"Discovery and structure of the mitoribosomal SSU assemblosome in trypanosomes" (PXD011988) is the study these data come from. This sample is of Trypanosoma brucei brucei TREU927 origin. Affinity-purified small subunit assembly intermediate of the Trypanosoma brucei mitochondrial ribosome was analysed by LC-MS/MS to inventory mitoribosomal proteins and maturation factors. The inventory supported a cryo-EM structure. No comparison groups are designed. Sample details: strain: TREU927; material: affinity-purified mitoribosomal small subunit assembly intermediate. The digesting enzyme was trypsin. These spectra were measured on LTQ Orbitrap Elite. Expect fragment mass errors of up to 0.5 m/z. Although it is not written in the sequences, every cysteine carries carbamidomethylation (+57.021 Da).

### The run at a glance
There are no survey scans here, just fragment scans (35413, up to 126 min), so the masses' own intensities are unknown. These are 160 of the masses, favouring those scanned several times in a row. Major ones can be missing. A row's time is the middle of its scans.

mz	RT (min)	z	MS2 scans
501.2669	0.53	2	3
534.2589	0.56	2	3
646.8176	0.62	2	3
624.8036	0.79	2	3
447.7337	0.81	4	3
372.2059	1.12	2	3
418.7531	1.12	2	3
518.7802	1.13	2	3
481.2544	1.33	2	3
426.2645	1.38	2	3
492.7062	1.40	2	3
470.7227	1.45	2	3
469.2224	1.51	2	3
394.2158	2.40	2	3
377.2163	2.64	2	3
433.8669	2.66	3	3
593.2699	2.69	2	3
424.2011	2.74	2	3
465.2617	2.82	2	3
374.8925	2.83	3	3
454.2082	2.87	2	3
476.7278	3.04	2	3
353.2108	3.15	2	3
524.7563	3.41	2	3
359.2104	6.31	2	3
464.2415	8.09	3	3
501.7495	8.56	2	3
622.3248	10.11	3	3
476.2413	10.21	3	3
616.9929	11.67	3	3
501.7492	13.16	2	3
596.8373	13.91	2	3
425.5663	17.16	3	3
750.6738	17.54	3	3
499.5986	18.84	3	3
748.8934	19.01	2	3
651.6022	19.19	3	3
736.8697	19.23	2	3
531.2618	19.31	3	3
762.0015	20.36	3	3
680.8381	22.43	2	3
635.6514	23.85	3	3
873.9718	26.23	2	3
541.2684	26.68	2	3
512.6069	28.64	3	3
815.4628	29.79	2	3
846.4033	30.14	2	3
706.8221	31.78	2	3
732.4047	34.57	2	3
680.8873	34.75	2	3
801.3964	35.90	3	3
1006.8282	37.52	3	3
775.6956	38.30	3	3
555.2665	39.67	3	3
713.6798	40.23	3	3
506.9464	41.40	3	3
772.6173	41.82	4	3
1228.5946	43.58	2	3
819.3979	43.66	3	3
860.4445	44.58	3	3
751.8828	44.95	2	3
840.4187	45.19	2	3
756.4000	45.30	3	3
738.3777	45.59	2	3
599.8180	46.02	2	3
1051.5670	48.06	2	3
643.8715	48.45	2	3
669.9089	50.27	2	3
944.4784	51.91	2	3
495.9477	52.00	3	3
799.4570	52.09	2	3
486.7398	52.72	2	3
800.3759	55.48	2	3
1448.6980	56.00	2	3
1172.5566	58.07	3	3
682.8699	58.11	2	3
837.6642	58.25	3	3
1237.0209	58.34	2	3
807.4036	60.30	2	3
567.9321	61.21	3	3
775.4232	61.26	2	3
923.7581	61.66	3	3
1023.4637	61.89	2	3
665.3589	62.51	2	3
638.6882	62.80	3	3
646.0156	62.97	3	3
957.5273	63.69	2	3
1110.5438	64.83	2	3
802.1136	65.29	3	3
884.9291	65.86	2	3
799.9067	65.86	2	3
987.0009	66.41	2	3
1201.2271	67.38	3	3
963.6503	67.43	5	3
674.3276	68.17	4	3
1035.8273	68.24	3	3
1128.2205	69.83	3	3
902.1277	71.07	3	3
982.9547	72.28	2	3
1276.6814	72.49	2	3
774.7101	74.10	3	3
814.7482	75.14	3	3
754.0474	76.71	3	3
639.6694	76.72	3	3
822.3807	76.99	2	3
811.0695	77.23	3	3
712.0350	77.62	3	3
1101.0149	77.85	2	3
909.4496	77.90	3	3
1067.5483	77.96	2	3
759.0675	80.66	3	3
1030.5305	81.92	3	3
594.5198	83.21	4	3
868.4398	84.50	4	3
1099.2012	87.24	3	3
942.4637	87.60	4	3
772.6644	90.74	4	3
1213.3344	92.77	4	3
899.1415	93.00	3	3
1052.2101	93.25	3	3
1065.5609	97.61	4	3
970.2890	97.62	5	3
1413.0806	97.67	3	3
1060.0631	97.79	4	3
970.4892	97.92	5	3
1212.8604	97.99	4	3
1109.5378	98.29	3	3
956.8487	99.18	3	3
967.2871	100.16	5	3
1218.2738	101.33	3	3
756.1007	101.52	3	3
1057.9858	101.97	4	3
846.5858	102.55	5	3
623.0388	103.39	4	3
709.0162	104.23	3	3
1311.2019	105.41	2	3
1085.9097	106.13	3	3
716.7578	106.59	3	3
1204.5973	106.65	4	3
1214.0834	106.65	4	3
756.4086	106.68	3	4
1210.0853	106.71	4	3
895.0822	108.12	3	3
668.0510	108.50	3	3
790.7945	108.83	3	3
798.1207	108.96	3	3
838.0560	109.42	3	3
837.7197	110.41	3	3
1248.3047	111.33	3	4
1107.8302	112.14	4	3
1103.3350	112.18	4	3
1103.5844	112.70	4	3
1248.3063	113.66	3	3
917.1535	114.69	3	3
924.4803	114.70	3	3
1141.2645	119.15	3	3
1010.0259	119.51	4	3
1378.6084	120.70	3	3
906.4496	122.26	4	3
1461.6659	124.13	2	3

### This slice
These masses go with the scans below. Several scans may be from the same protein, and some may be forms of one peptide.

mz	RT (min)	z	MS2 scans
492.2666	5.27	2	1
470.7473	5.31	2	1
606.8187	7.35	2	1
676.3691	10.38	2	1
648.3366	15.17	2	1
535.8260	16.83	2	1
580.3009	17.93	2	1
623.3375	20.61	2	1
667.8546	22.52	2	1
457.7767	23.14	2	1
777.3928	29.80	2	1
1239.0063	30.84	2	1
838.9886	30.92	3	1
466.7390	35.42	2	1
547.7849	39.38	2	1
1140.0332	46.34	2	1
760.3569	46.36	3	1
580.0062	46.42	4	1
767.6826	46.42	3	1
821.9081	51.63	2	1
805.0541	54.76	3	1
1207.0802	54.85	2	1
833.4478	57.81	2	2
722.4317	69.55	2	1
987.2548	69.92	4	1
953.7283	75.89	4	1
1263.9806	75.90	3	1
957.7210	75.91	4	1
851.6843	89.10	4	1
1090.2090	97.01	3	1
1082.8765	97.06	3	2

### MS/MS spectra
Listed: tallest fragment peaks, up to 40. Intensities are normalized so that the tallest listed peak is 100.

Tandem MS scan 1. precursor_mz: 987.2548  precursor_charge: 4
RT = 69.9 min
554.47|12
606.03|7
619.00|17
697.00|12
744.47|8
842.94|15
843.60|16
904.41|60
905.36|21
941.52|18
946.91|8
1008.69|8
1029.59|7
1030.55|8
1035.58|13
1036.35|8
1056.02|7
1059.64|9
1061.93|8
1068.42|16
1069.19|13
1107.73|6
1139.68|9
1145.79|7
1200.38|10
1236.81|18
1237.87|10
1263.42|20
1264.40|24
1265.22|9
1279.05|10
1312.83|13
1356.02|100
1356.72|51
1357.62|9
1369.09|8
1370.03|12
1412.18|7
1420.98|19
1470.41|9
Best match: not identified

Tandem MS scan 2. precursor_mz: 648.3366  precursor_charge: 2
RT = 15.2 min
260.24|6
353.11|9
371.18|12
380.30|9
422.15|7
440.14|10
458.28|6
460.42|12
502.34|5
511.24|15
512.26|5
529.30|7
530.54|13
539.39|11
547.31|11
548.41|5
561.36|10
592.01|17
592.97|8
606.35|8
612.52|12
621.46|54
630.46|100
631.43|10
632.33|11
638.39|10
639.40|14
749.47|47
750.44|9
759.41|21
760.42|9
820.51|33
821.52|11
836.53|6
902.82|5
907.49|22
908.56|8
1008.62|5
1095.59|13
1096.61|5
Best match: EASTSATSTSLLK (secure)
Protein: Methyltransferase (Tb11.02.2710, Q385R2)
Annotation: {"749.47": "y7", "820.51": "y8", "907.49": "y9", "639.40": "parent-H2O++", "1095.59": "y11", "371.18": "b4-H2O", "460.42": "y4", "539.39": "y11-H2O++", "821.52": "y8 isotope", "547.31": "b6", "561.36": "y5", "750.44": "y7 isotope", "908.56": "y9 isotope", "529.30": "b6-H2O", "458.28": "b5-H2O", "836.53": "b9", "1008.62": "y10", "1096.61": "y11 isotope"}

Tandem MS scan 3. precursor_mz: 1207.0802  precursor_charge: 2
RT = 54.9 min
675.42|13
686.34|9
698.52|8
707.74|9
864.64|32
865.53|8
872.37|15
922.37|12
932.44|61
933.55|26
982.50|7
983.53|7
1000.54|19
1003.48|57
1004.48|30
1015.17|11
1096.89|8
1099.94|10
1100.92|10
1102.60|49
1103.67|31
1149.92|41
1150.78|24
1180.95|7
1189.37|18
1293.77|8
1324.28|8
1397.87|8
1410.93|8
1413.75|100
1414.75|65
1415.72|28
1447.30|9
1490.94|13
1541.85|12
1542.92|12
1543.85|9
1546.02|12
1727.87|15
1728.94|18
Best match: DVGLWDWQPTIVAPCPHEHR (secure)
Protein: Methyltransferase (Tb11.02.2710, Q385R2)
Annotation: {"1413.75": "y12", "1414.75": "y12 isotope", "932.44": "y7", "1003.48": "y8", "1102.60": "y9", "1149.92": "y19++", "864.64": "y14++", "1103.67": "y9 isotope", "1004.48": "y8 isotope", "933.55": "y7 isotope", "1000.54": "b8", "1728.94": "y14 isotope", "872.37": "b7", "1727.87": "y14", "675.42": "y5", "1541.85": "y13", "1542.92": "y13 isotope", "1015.17": "y16++", "1099.94": "y18++", "686.34": "b6", "707.74": "y12++", "1410.93": "b12", "698.52": "y12-H2O++", "983.53": "b8-NH3", "982.50": "b8-H2O"}

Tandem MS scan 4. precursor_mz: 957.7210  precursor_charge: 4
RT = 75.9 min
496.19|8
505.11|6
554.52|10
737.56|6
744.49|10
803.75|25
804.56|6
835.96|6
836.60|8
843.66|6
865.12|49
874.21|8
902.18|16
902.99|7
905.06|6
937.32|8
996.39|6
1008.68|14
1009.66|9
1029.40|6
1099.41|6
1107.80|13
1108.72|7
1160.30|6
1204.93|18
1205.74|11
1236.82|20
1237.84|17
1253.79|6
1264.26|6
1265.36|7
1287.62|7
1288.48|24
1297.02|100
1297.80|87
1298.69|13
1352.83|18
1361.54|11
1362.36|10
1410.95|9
Best match: LRPLQEVTAVEPSPGMMEIGTMVLHDDVPNVTWK with a potassium ion in place of a proton (+37.956 Da); the site is not settled (uncertain)
Protein: Methyltransferase (Tb11.02.2710, Q385R2), if the peptide is right
Annotation: {"1297.02": "y23++", "865.12": "y23+++", "803.75": "y21+++", "1236.82": "b11", "1204.93": "y21++", "1237.84": "b11 isotope", "1008.68": "b9", "1107.80": "b10", "1361.54": "y24++ or y11", "554.52": "b10++", "744.49": "y6", "1410.95": "y25++", "1009.66": "b9 isotope", "836.60": "b7", "1108.72": "b10 isotope", "1287.62": "y23-H2O++", "505.11": "b9++", "737.56": "b6", "843.66": "y7"}

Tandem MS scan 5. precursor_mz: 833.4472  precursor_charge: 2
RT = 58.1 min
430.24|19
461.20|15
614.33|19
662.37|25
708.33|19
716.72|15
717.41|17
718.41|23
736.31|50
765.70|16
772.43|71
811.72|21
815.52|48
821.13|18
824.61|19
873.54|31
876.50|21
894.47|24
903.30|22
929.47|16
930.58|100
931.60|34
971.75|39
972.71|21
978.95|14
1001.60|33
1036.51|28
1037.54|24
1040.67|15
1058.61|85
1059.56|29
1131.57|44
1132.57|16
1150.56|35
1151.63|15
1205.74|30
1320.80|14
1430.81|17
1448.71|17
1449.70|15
Best match: TMLDFGAGTGTAILVAK (secure)
Protein: Methyltransferase (Tb11.02.2710, Q385R2)
Annotation: {"930.58": "y10", "1058.61": "y12", "772.43": "y8", "736.31": "b7", "931.60": "y10 isotope", "1001.60": "y11", "873.54": "y9", "1205.74": "y13", "1059.56": "y12 isotope", "894.47": "b9", "718.41": "b7-H2O", "824.61": "parent-H2O++", "708.33": "a7", "430.24": "y4", "614.33": "y6", "717.41": "y15++", "1430.81": "b15-H2O", "1448.71": "b15", "1449.70": "b15 isotope", "461.20": "b4", "1040.67": "y12-H2O", "1320.80": "y14"}

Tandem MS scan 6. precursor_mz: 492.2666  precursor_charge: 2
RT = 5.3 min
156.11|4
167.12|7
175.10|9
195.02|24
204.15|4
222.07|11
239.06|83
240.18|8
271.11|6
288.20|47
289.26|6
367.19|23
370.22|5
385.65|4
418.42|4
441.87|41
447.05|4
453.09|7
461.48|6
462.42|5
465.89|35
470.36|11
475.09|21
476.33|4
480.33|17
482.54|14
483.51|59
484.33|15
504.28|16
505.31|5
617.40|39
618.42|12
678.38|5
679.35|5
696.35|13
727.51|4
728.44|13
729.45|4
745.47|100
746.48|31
Best match: THQLSELR (secure)
Protein: Methyltransferase (Tb11.02.2710, Q385R2)
Annotation: {"745.47": "y6", "239.06": "b2", "483.51": "parent-H2O++", "288.20": "y2", "441.87": "y7++", "617.40": "y5", "746.48": "y6 isotope", "367.19": "b3", "480.33": "b4", "504.28": "y4", "728.44": "y6-NH3", "696.35": "b6", "618.42": "y5 isotope", "222.07": "b2-NH3", "175.10": "y1", "271.11": "y2-NH3", "678.38": "b6-H2O", "505.31": "y4 isotope", "727.51": "y6-H2O", "729.45": "y6-NH3 isotope"}

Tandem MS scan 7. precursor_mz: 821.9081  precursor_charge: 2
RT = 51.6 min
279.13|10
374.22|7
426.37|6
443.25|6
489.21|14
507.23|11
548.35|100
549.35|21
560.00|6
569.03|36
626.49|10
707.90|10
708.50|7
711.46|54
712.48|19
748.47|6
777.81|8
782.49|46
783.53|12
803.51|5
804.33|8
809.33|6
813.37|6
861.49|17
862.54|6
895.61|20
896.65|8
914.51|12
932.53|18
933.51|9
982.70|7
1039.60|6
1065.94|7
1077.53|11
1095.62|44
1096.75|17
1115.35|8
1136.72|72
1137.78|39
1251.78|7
Best match: EVYDPGSLAYPLYR (secure)
Protein: Methyltransferase (Tb11.02.2710, Q385R2)
Annotation: {"548.35": "y4", "1136.72": "y10", "711.46": "y5", "782.49": "y6", "1095.62": "b10", "1137.78": "y10 isotope", "569.03": "y10++", "549.35": "y4 isotope", "895.61": "y7", "712.48": "y5 isotope", "932.53": "b9", "861.49": "b8", "1096.75": "b10 isotope", "489.21": "b4-H2O", "914.51": "b9-H2O", "783.53": "y6 isotope", "507.23": "b4", "1077.53": "b10-H2O", "707.90": "y12++", "626.49": "y11++", "933.51": "b9 isotope", "896.65": "y7 isotope", "1251.78": "y11", "982.70": "y8", "374.22": "b3-H2O", "1039.60": "y9", "748.47": "b7", "862.54": "b8 isotope", "560.00": "y10-H2O++"}

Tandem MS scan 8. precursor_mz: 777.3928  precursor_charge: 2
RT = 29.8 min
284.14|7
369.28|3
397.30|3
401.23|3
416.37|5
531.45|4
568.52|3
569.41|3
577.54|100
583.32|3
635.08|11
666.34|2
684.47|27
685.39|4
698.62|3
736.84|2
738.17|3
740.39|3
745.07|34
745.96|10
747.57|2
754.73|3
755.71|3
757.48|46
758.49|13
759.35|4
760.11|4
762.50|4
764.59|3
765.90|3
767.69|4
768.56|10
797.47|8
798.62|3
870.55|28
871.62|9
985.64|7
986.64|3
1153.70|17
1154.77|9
Best match: GEVDPADLPEDLKR (secure)
Protein: Methyltransferase (Tb11.02.2710, Q385R2)
Annotation: {"577.54": "y10++", "757.48": "y6", "870.55": "y7", "684.47": "y12++ or b7", "1153.70": "y10", "758.49": "y6 isotope", "635.08": "y11++", "768.56": "parent-H2O++", "871.62": "y7 isotope", "1154.77": "y10 isotope", "797.47": "b8", "985.64": "y8", "416.37": "y3", "531.45": "y4", "986.64": "y8 isotope", "401.23": "b4", "798.62": "b8 isotope", "666.34": "b7-H2O"}

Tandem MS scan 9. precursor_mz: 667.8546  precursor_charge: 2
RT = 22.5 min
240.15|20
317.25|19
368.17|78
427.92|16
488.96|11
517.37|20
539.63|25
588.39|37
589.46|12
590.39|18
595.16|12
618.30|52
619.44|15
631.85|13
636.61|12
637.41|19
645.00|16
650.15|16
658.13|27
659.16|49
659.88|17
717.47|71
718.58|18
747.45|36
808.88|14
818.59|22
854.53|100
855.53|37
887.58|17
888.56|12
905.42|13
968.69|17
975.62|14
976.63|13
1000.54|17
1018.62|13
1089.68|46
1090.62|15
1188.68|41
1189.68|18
Best match: [-17.0265]-QQQLHEASLAVK (secure)
Protein: Methyltransferase (Tb11.02.2710, Q385R2)
Annotation: {"854.53": "y8", "368.17": "b3", "717.47": "y7", "618.30": "b5", "659.16": "parent-H2O++", "1089.68": "b10", "1188.68": "b11", "855.53": "y8 isotope", "588.39": "y6", "747.45": "b6", "517.37": "y5", "240.15": "b2", "317.25": "y3", "718.58": "y7 isotope", "1189.68": "b11 isotope", "590.39": "a5", "1000.54": "b9-H2O", "427.92": "y8++", "1090.62": "b10 isotope", "619.44": "b5 isotope", "1018.62": "b9", "905.42": "b8", "589.46": "y6 isotope"}

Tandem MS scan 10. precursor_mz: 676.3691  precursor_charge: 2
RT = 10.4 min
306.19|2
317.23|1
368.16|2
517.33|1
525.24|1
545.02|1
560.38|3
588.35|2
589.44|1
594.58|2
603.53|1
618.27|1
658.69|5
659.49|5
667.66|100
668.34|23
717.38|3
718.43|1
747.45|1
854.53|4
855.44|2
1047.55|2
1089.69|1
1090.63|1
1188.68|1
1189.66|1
Relative to scan 9, this peptide measures about 17.03 Da heavier. Shared peaks include that scan's y3, y5, y6, y7 and y8.
Best match: QQQLHEASLAVK (secure)
Protein: Methyltransferase (Tb11.02.2710, Q385R2)
Annotation: {"667.66": "parent-H2O++", "668.34": "parent-NH3++", "854.53": "y8", "717.38": "y7", "588.35": "y6", "855.44": "y8 isotope", "718.43": "y7 isotope", "317.23": "y3", "517.33": "y5"}

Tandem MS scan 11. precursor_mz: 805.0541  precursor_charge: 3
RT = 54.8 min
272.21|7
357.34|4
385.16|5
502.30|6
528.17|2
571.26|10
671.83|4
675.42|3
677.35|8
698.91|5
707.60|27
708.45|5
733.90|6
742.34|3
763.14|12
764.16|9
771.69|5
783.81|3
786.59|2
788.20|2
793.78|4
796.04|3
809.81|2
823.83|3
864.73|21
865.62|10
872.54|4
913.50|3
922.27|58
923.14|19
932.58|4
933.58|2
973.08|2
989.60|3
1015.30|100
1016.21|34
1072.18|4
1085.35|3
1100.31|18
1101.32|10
Same neutral mass as scan 3, at another charge and at about the same time. Recurring here: scan 3's b7, y5, y7, y12++, y14++, y16++ and y18++.
Best match: DVGLWDWQPTIVAPCPHEHR (secure)
Protein: Methyltransferase (Tb11.02.2710, Q385R2)
Annotation: {"1015.30": "y16++", "922.27": "y15++", "707.60": "y12++", "864.73": "y14++", "1100.31": "y18++", "571.26": "b5", "272.21": "b3", "502.30": "y8++", "385.16": "b4", "771.69": "y13++", "932.58": "y7", "872.54": "b7", "675.42": "y5", "933.58": "y7 isotope"}

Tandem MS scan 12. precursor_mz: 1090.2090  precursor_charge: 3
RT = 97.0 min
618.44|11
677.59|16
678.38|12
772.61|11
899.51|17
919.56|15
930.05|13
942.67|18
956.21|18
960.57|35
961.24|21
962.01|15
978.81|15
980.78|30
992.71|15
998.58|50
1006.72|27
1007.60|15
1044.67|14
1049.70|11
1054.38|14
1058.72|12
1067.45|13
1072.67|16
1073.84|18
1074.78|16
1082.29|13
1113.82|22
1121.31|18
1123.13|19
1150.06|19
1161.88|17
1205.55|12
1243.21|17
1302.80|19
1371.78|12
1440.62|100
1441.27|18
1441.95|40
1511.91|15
Best match: YLLPEDEAIQHDLVVAAYSLSEIATSENR plus a sodium ion in place of a proton (+21.982 Da), site not determined (uncertain)
Protein: Methyltransferase (Tb11.02.2710, Q385R2), if the peptide is right
Annotation: {"1440.62": "y26++ or y13", "998.58": "y27+++", "960.57": "y26+++", "980.78": "y18++", "1006.72": "y9", "677.59": "y6", "919.56": "y8", "1007.60": "y9 isotope", "1511.91": "y14", "1044.67": "b9", "1205.55": "y22++", "772.61": "y7-H2O"}

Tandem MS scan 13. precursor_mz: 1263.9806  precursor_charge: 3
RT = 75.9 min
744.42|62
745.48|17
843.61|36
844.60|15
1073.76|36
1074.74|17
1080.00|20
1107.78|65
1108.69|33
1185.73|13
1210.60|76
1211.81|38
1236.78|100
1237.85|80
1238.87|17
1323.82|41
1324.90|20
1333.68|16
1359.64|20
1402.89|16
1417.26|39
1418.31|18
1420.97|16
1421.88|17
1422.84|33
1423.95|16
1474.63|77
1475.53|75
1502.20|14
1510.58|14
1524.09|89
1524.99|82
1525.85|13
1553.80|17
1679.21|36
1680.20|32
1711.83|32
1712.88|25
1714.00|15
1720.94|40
Best match: LRPLQEVTAVEPSPGMMEIGTMVLHDDVPNVTWK (probable)
Protein: Methyltransferase (Tb11.02.2710, Q385R2)
Annotation: {"1236.78": "b11", "1524.09": "b28++", "1237.85": "b11 isotope", "1474.63": "b27++", "1210.60": "y10", "1107.78": "b10", "744.42": "y6", "1323.82": "y11", "1073.76": "y9", "1679.21": "b31++", "843.61": "y7", "1422.84": "y12", "1711.83": "y15", "1712.88": "y15 isotope", "1359.64": "b25++", "1324.90": "y11 isotope", "1074.74": "y9 isotope", "1421.88": "b13 isotope", "1553.80": "y13", "745.48": "y6 isotope", "1420.97": "b13", "1423.95": "y12 isotope", "1402.89": "b13-H2O", "844.60": "y7 isotope", "1185.73": "y21++"}

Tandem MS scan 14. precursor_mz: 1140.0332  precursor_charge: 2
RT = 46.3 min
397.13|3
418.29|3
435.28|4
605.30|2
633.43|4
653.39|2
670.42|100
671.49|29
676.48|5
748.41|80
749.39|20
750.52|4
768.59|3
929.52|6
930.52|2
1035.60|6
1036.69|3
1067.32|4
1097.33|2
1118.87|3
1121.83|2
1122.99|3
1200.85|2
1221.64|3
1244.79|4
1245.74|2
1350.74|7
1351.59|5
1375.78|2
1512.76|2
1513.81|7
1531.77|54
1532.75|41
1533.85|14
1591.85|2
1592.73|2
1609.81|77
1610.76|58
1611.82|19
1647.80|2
Best match: YRDVVDGTEWESGDPLGEVR (probable)
Protein: Methyltransferase (Tb11.02.2710, Q385R2)
Annotation: {"670.42": "y6", "748.41": "b6", "1609.81": "b14", "1610.76": "b14 isotope", "1531.77": "y14", "1532.75": "y14 isotope", "671.49": "y6 isotope", "749.39": "b6 isotope", "1350.74": "b11", "1513.81": "y14-H2O", "929.52": "y9", "1035.60": "b9", "1351.59": "b11 isotope", "435.28": "b3", "1244.79": "y11", "633.43": "b5", "1221.64": "b10", "418.29": "b3-NH3", "1036.69": "b9 isotope", "768.59": "y7-NH3", "1245.74": "y11 isotope", "1592.73": "b14-NH3", "653.39": "y6-NH3", "1591.85": "b14-H2O", "605.30": "a5", "930.52": "y9 isotope"}

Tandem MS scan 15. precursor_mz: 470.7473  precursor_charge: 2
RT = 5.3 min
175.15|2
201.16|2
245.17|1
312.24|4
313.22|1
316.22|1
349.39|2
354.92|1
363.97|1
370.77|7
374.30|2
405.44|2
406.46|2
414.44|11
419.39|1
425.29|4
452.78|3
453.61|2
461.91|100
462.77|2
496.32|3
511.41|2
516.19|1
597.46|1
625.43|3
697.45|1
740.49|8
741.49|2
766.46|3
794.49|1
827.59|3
Best match: LSDEALHR (secure)
Protein: Methyltransferase (Tb11.02.2710, Q385R2)
Annotation: {"461.91": "parent-H2O++", "414.44": "y7++", "740.49": "y6", "370.77": "y6++", "425.29": "y3", "312.24": "y2", "496.32": "y4", "625.43": "y5", "827.59": "y7", "766.46": "b7", "741.49": "y6 isotope", "175.15": "y1"}

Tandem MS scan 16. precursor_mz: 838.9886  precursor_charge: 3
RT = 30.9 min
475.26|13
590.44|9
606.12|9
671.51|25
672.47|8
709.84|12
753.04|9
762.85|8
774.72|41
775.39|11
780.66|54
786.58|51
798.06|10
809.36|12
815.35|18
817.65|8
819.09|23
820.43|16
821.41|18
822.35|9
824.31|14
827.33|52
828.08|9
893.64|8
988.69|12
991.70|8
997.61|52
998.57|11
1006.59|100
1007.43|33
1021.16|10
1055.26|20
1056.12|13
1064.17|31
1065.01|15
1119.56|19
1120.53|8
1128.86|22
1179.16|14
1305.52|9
Best match: ASTEDPEDVIDGEQGDGGDDGEAAK, carrying a calcium ion in place of two protons (+37.947 Da) at an undetermined site (probable)
Protein: Methyltransferase (Tb11.02.2710, Q385R2)
Annotation: {"1006.59": "y20++", "997.61": "y20-H2O++", "786.58": "y16++", "1064.17": "y21++", "1128.86": "y22++", "1119.56": "y12", "1179.16": "y23++", "475.26": "y5", "1021.16": "b20++", "1305.52": "y14", "590.44": "y6", "1120.53": "y12 isotope", "893.64": "y18++", "762.85": "b14++", "991.70": "y11"}

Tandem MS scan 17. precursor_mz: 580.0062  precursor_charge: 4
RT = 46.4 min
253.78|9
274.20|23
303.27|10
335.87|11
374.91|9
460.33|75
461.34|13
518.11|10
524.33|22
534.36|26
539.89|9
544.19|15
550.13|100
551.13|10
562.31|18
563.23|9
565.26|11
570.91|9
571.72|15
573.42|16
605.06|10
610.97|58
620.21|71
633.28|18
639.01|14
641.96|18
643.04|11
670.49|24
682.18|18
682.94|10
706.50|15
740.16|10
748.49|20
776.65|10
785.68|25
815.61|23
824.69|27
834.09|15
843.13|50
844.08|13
Best match: YRDVVDGTEWESGDPLGEVR with a calcium ion in place of two protons (+37.947 Da); the site is not settled (probable)
Protein: Methyltransferase (Tb11.02.2710, Q385R2)
Annotation: {"460.33": "y4", "843.13": "y15++", "824.69": "b14++", "534.36": "b4", "785.68": "y14++ or y7", "670.49": "y6", "274.20": "y2", "748.49": "b6", "641.96": "y11++", "573.42": "y5", "706.50": "y12++", "461.34": "y4 isotope", "335.87": "y6++", "374.91": "b6++"}

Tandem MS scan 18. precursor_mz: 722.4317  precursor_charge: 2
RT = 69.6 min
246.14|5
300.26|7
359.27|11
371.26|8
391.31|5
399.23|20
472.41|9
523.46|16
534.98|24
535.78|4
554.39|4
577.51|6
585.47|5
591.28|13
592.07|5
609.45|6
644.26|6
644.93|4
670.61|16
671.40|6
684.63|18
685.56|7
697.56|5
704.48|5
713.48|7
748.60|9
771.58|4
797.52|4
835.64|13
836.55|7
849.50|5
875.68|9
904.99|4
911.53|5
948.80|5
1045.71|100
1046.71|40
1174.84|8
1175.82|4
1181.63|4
Best match: VGIEPISYLILAR (secure)
Protein: Methyltransferase (Tb11.02.2710, Q385R2)
Annotation: {"1045.71": "y9", "1046.71": "y9 isotope", "399.23": "b4", "523.46": "y9++", "835.64": "y7", "591.28": "b6-H2O", "359.27": "y3", "472.41": "y4", "748.60": "y6", "1174.84": "y10", "371.26": "a4", "836.55": "y7 isotope", "713.48": "parent-H2O++", "609.45": "b6", "246.14": "y2", "585.47": "y5", "948.80": "y8", "1175.82": "y10 isotope"}

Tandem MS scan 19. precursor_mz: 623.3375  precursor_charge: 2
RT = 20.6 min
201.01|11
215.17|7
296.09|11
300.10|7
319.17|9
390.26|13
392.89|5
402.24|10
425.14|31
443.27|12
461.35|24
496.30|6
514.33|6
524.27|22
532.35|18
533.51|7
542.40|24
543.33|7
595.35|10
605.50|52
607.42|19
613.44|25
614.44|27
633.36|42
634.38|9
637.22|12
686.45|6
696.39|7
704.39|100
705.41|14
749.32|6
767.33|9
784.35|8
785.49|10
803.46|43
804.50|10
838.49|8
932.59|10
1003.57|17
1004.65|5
Best match: EIAEVATAAATAK (secure)
Protein: Methyltransferase (Tb11.02.2710, Q385R2)
Annotation: {"704.39": "y8", "803.46": "y9", "633.36": "y7", "425.14": "b4-H2O", "614.44": "parent-H2O++", "613.44": "b6", "461.35": "y5", "542.40": "b5", "524.27": "b5-H2O", "532.35": "y6", "1003.57": "y11", "705.41": "y8 isotope", "390.26": "y4", "443.27": "b4", "296.09": "b3-H2O", "402.24": "y9++", "804.50": "y9 isotope", "595.35": "b6-H2O", "785.49": "b8", "932.59": "y10", "319.17": "y3", "634.38": "y7 isotope", "838.49": "b9-H2O", "215.17": "a2", "543.33": "b5 isotope", "696.39": "b7-H2O", "533.51": "y6 isotope", "1004.65": "y11 isotope"}

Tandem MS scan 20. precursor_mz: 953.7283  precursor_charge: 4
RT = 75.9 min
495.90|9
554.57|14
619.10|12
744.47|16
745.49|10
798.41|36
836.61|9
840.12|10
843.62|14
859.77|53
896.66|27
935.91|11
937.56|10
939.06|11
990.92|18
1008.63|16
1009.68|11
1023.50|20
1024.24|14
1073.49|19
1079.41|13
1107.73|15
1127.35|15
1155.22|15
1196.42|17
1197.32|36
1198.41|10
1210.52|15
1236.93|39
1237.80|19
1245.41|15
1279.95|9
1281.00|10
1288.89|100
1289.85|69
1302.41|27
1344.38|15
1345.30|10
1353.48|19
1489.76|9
Best match: LRPLQEVTAVEPSPGMMEIGTMVLHDDVPNVTWK with a sodium ion in place of a proton (+21.982 Da); the site is not settled (uncertain)
Protein: Methyltransferase (Tb11.02.2710, Q385R2), if the peptide is right
Annotation: {"1288.89": "y23++", "859.77": "y23+++", "1236.93": "b11", "798.41": "y21+++", "1237.80": "b11 isotope", "1353.48": "y24++", "1073.49": "y9", "744.47": "y6", "1008.63": "b9", "1344.38": "y24-H2O++", "1210.52": "y10", "1107.73": "b10", "1245.41": "b23++", "554.57": "b10++", "843.62": "y7", "1079.41": "b20++", "619.10": "b11++", "1009.68": "b9 isotope", "937.56": "b8", "745.49": "y6 isotope", "836.61": "b7"}

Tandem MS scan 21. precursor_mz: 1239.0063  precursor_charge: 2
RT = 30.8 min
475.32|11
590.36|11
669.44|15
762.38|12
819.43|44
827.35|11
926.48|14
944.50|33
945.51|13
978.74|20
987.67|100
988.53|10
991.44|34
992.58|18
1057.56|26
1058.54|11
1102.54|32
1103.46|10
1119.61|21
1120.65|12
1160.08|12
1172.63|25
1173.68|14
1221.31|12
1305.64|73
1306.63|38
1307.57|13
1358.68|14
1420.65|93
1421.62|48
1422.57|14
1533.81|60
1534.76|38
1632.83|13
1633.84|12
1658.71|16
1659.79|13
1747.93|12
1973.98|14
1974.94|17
Compared with scan 16, the neutral mass is about 37.95 Da lighter. Recurring here: scan 16's y5, y6, y11, y12 and y14. Shifted by that mass, divided by the ion's charge: that scan's y20++ to 987.67, y23++ to 1160.08.
Best match: ASTEDPEDVIDGEQGDGGDDGEAAK (secure)
Protein: Methyltransferase (Tb11.02.2710, Q385R2)
Annotation: {"987.67": "y20++", "1420.65": "y15", "1305.64": "y14", "1533.81": "y16", "1421.62": "y15 isotope", "819.43": "y9", "1534.76": "y16 isotope", "1306.63": "y14 isotope", "991.44": "y11", "944.50": "b9", "1102.54": "y12-NH3", "1057.56": "b10", "1172.63": "b11", "1119.61": "y12", "978.74": "y20-H2O++", "992.58": "y11 isotope", "1974.94": "y20 isotope", "1658.71": "b16", "1973.98": "y20", "1358.68": "b13", "926.48": "b9-H2O", "1173.68": "b11 isotope", "945.51": "b9 isotope", "1659.79": "b16 isotope", "1632.83": "y17", "762.38": "y8", "1120.65": "y12 isotope", "1160.08": "y23++", "1747.93": "y18", "1633.84": "y17 isotope", "1058.54": "b10 isotope", "475.32": "y5", "827.35": "b8-H2O", "590.36": "y6", "1103.46": "y12-NH3 isotope"}

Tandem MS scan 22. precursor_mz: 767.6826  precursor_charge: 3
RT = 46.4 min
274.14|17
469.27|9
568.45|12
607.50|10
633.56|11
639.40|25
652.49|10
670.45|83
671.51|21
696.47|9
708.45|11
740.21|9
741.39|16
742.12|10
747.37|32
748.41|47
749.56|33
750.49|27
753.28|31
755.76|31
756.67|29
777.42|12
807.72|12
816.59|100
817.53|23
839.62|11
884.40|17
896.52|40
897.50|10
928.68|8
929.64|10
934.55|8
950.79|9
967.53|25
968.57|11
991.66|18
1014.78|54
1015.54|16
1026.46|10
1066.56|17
Best match: unidentified

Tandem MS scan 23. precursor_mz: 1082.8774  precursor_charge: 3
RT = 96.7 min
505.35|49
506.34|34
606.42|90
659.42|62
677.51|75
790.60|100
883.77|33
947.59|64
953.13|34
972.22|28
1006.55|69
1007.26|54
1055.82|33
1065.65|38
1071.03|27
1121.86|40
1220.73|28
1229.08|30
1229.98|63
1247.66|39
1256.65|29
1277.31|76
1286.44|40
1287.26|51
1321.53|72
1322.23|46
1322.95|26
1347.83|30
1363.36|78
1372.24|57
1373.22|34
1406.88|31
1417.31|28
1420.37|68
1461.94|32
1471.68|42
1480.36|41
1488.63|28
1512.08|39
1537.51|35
Best match: YLLPEDEAIQHDLVVAAYSLSEIATSENR (probable)
Protein: Methyltransferase (Tb11.02.2710, Q385R2)
Annotation: {"790.60": "y7", "606.42": "y5", "677.51": "y6", "1321.53": "b24++", "1006.55": "y9", "505.35": "y4", "1512.08": "y14", "1229.08": "b22++"}

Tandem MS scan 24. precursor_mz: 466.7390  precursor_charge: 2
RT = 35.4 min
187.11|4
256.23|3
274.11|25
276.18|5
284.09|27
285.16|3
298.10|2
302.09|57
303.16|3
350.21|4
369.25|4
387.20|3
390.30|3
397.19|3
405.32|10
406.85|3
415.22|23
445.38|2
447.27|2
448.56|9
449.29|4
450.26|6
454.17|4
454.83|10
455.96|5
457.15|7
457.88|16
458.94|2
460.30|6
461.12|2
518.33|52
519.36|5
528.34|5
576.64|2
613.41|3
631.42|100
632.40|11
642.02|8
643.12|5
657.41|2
Best match: DWILEEK (secure)
Protein: Methyltransferase (Tb11.02.2710, Q385R2)
Annotation: {"631.42": "y5", "302.09": "b2", "518.33": "y4", "284.09": "b2-H2O", "274.11": "a2", "415.22": "b3", "457.88": "parent-H2O++", "632.40": "y5 isotope", "405.32": "y3", "276.18": "y2", "528.34": "b4", "519.36": "y4 isotope", "397.19": "b3-H2O", "613.41": "y5-H2O", "657.41": "b5"}

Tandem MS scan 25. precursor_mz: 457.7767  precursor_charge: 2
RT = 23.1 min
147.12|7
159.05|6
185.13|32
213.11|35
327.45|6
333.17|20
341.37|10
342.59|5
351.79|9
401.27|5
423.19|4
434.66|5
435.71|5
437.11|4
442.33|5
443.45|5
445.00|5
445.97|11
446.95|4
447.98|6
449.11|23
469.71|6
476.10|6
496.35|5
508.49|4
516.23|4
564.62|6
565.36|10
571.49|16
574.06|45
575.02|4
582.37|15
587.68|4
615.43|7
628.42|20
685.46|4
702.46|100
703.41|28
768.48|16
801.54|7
Best match: IVQQLWK (secure)
Protein: Methyltransferase (Tb11.02.2710, Q385R2)
Annotation: {"702.46": "y5", "574.06": "y4", "213.11": "b2", "185.13": "a2", "703.41": "y5 isotope", "449.11": "parent-H2O++", "333.17": "y2", "768.48": "b6", "582.37": "b5", "565.36": "b5-NH3", "341.37": "b3", "351.79": "y5++", "147.12": "y1", "801.54": "y6", "159.05": "W immonium", "401.27": "y6++", "575.02": "y4 isotope", "685.46": "y5-NH3"}

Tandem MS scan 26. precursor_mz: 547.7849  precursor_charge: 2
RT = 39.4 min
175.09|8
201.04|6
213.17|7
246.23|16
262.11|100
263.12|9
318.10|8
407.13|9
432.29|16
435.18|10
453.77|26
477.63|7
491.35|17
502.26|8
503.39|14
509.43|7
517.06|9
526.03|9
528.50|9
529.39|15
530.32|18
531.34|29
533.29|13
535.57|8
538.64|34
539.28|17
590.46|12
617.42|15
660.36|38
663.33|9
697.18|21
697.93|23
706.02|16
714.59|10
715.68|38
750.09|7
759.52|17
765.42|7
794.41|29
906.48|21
Best match: STFVEVWAR (secure)
Protein: Methyltransferase (Tb11.02.2710, Q385R2)
Annotation: {"660.36": "y5", "538.64": "parent-H2O++", "531.34": "y4", "453.77": "y7++", "906.48": "y7", "759.52": "y6", "432.29": "y3", "246.23": "y2", "435.18": "b4", "663.33": "b6", "318.10": "b3-H2O", "175.09": "y1"}

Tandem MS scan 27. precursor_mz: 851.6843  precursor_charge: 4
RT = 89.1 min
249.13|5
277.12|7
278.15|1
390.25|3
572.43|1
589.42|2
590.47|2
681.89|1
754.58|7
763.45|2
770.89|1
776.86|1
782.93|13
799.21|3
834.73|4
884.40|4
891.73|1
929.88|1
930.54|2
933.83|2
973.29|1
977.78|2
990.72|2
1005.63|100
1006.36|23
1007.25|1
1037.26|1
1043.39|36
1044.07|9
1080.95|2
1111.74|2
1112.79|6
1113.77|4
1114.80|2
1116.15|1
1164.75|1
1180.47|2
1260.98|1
Best match: YLLPEDEAIQHDLVVAAYSLSEIATSENRR picked at isotope +1 (favoured); alternatively YLLPEDEAIQHDLVVAAYSLSEIATSEN[+0.9840]RR (outside chance)
Protein: Methyltransferase (Tb11.02.2710, Q385R2), if the peptide is right
Annotation, taking the likeliest candidate: {"1005.63": "y27+++", "277.12": "b2", "249.13": "a2", "884.40": "y16++", "834.73": "y15++", "390.25": "b3", "799.21": "y14++", "763.45": "y13++"}

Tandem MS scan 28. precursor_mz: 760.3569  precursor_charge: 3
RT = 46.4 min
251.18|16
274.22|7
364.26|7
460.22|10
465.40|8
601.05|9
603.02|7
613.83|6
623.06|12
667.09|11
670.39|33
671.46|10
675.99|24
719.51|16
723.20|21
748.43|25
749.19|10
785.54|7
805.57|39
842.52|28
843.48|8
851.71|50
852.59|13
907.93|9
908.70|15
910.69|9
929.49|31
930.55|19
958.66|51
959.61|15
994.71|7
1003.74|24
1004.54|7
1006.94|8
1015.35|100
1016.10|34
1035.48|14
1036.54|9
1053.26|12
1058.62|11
The same neutral mass as scan 14, at another charge and at about the same time. The peaks in common include scan 14's b6, b9, y6 and y9.
Best match: YRDVVDGTEWESGDPLGEVR (secure)
Protein: Methyltransferase (Tb11.02.2710, Q385R2)
Annotation: {"805.57": "b14++", "670.39": "y6", "929.49": "y9", "842.52": "y8", "748.43": "b6", "1003.74": "b18++", "675.99": "b11++", "930.55": "y9 isotope", "719.51": "b12++", "1035.48": "b9", "1053.26": "b19++", "623.06": "y11++", "667.09": "b11-H2O++", "1058.62": "y10 or y19++", "671.46": "y6 isotope", "460.22": "y4", "1036.54": "b9 isotope", "910.69": "b16++", "843.48": "y8 isotope", "465.40": "y9++", "785.54": "y7", "994.71": "b18-H2O++", "274.22": "y2", "613.83": "y11-H2O++"}

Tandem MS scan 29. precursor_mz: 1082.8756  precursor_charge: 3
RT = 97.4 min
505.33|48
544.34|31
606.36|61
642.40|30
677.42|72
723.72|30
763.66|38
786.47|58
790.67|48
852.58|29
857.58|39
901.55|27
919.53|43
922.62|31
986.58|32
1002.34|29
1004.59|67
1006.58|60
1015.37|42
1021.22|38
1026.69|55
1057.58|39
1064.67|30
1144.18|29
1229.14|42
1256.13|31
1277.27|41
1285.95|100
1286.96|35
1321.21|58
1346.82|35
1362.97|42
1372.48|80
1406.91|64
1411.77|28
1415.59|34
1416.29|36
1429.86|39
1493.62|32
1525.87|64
Same precursor as scan 23. Shared peaks include scan 23's b22++, b24++, y4, y5, y6 and y9.
Best match: YLLPEDEAIQHDLVVAAYSLSEIATSENR (probable)
Protein: Methyltransferase (Tb11.02.2710, Q385R2)
Annotation: {"1285.95": "b23++", "677.42": "y6", "606.36": "y5", "1006.58": "y9", "1321.21": "b24++", "505.33": "y4", "919.53": "y8", "1229.14": "b22++", "1021.22": "b18++", "1415.59": "b26++", "1064.67": "b19++", "901.55": "y8-H2O"}

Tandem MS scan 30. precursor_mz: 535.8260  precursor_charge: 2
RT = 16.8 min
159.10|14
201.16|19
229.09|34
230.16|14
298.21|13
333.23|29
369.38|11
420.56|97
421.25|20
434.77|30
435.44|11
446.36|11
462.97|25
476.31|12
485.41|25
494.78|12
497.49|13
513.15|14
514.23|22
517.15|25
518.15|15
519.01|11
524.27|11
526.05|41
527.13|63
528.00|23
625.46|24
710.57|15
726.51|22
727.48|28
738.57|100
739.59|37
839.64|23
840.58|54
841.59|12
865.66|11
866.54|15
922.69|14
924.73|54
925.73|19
Against scan 25, this peptide measures about 156.10 Da heavier. Recurring here: scan 25's y2. Moved by the same mass: that scan's b2 to 369.38 (b3 here), b3 to 497.49 (b4 here), b5 to 738.57 (b6 here), b6 to 924.73 (b7 here).
Best match: RIVQQLWK (favoured)
Protein: Methyltransferase (Tb11.02.2710, Q385R2), if the peptide is right
Annotation: {"738.57": "b6", "527.13": "parent-H2O++", "924.73": "b7", "739.59": "b6 isotope", "333.23": "y2", "462.97": "b7++", "625.46": "b5", "925.73": "b7 isotope", "159.10": "W immonium", "497.49": "b4", "446.36": "y3", "369.38": "b3"}

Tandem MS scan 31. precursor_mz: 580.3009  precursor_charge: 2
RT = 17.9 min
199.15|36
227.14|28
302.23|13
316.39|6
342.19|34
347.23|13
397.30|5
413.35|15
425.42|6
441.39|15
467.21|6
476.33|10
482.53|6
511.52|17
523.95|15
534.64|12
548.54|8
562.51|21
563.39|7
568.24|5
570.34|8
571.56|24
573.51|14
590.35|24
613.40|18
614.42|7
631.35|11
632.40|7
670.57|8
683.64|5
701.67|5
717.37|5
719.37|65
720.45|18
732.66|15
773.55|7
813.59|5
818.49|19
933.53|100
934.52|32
Best match: LIDVENETAR (secure)
Protein: Methyltransferase (Tb11.02.2710, Q385R2)
Annotation: {"933.53": "y8", "719.37": "y6", "199.15": "a2", "342.19": "b3", "934.52": "y8 isotope", "227.14": "b2", "571.56": "parent-H2O++", "590.35": "y5", "818.49": "y7", "720.45": "y6 isotope", "413.35": "a4", "523.95": "y9++", "441.39": "b4", "347.23": "y3", "476.33": "y4", "570.34": "b5", "467.21": "y8++", "813.59": "b7"}

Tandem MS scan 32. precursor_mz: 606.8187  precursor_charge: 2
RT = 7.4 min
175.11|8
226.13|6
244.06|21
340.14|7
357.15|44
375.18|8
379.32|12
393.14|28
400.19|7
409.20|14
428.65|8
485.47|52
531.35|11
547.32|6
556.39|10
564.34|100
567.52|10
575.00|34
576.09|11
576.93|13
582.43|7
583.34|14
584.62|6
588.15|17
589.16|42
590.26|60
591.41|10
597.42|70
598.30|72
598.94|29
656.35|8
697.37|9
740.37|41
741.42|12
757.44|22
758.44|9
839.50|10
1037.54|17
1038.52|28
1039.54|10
Best match: NELVPERAER (secure)
Protein: Methyltransferase (Tb11.02.2710, Q385R2)
Annotation: {"598.30": "parent-H2O++", "485.47": "y8++", "357.15": "b3", "740.37": "y6-NH3", "1038.52": "b9", "757.44": "y6", "244.06": "b2", "741.42": "y6-NH3 isotope", "379.32": "y6++", "531.35": "y4", "839.50": "y7-NH3", "1039.54": "b9 isotope", "758.44": "y6 isotope", "175.11": "y1", "428.65": "y7++", "375.18": "y3", "340.14": "b3-NH3", "226.13": "b2-H2O"}

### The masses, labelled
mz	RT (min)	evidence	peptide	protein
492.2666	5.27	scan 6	THQLSELR	Methyltransferase (Q385R2)
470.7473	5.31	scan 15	LSDEALHR	Methyltransferase (Q385R2)
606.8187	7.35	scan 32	NELVPERAER	Methyltransferase (Q385R2)
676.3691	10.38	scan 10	QQQLHEASLAVK	Methyltransferase (Q385R2)
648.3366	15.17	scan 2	EASTSATSTSLLK	Methyltransferase (Q385R2)
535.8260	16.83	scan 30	RIVQQLWK (uncertain)	Methyltransferase (Q385R2), if the peptide is right
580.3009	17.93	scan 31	LIDVENETAR	Methyltransferase (Q385R2)
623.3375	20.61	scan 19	EIAEVATAAATAK	Methyltransferase (Q385R2)
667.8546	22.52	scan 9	[-17.0265]-QQQLHEASLAVK	Methyltransferase (Q385R2)
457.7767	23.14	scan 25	IVQQLWK	Methyltransferase (Q385R2)
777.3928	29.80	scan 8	GEVDPADLPEDLKR	Methyltransferase (Q385R2)
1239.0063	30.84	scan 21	ASTEDPEDVIDGEQGDGGDDGEAAK	Methyltransferase (Q385R2)
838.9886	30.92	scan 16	ASTEDPEDVIDGEQGDGGDDGEAAK, carrying a calcium ion in place of two protons (+37.947 Da) at an undetermined site	Methyltransferase (Q385R2)
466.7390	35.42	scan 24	DWILEEK	Methyltransferase (Q385R2)
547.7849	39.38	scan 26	STFVEVWAR	Methyltransferase (Q385R2)
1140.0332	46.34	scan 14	YRDVVDGTEWESGDPLGEVR	Methyltransferase (Q385R2)
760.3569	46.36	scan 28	YRDVVDGTEWESGDPLGEVR	Methyltransferase (Q385R2)
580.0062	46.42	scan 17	YRDVVDGTEWESGDPLGEVR with a calcium ion in place of two protons (+37.947 Da) (unlocalised)	Methyltransferase (Q385R2)
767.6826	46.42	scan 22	unknown	-
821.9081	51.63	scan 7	EVYDPGSLAYPLYR	Methyltransferase (Q385R2)
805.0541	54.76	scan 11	DVGLWDWQPTIVAPCPHEHR	Methyltransferase (Q385R2)
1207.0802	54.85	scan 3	DVGLWDWQPTIVAPCPHEHR	Methyltransferase (Q385R2)
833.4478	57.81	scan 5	TMLDFGAGTGTAILVAK	Methyltransferase (Q385R2)
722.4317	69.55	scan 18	VGIEPISYLILAR	Methyltransferase (Q385R2)
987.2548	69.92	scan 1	unknown	-
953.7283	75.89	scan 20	LRPLQEVTAVEPSPGMMEIGTMVLHDDVPNVTWK plus a sodium ion in place of a proton (+21.982 Da), site not determined (only a guess)	Methyltransferase (Q385R2), if the peptide is right
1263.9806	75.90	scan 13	LRPLQEVTAVEPSPGMMEIGTMVLHDDVPNVTWK	Methyltransferase (Q385R2)
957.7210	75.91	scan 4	LRPLQEVTAVEPSPGMMEIGTMVLHDDVPNVTWK with a potassium ion in place of a proton (+37.956 Da); the site is not settled (only a guess)	Methyltransferase (Q385R2), if the peptide is right
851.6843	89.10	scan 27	YLLPEDEAIQHDLVVAAYSLSEIATSENRR picked at isotope +1 (uncertain)	Methyltransferase (Q385R2), if the peptide is right
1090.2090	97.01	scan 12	YLLPEDEAIQHDLVVAAYSLSEIATSENR with a sodium ion in place of a proton (+21.982 Da) (unlocalised) (only a guess)	Methyltransferase (Q385R2), if the peptide is right
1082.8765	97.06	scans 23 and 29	YLLPEDEAIQHDLVVAAYSLSEIATSENR	Methyltransferase (Q385R2)

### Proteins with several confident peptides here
- Scans 2, 3, 5, 6, 7, 8, 9, 10, 11, 13, 14, 15, 16, 17, 18, 19, 21, 23, 24, 25, 26, 28, 29, 31 and 32: 19 peptides of Methyltransferase (Tb11.02.2710, Q385R2). These scans cover residues 286-316, 330-337, 365-391, 403-447, 457-466, 473-506, 508-536, 539-545, 570-596, 622-630, 636-658, 678-689, 696-703 and 720-732 of its 1041 residues. Scans 4, 12, 20, 27 and 30 may belong here too.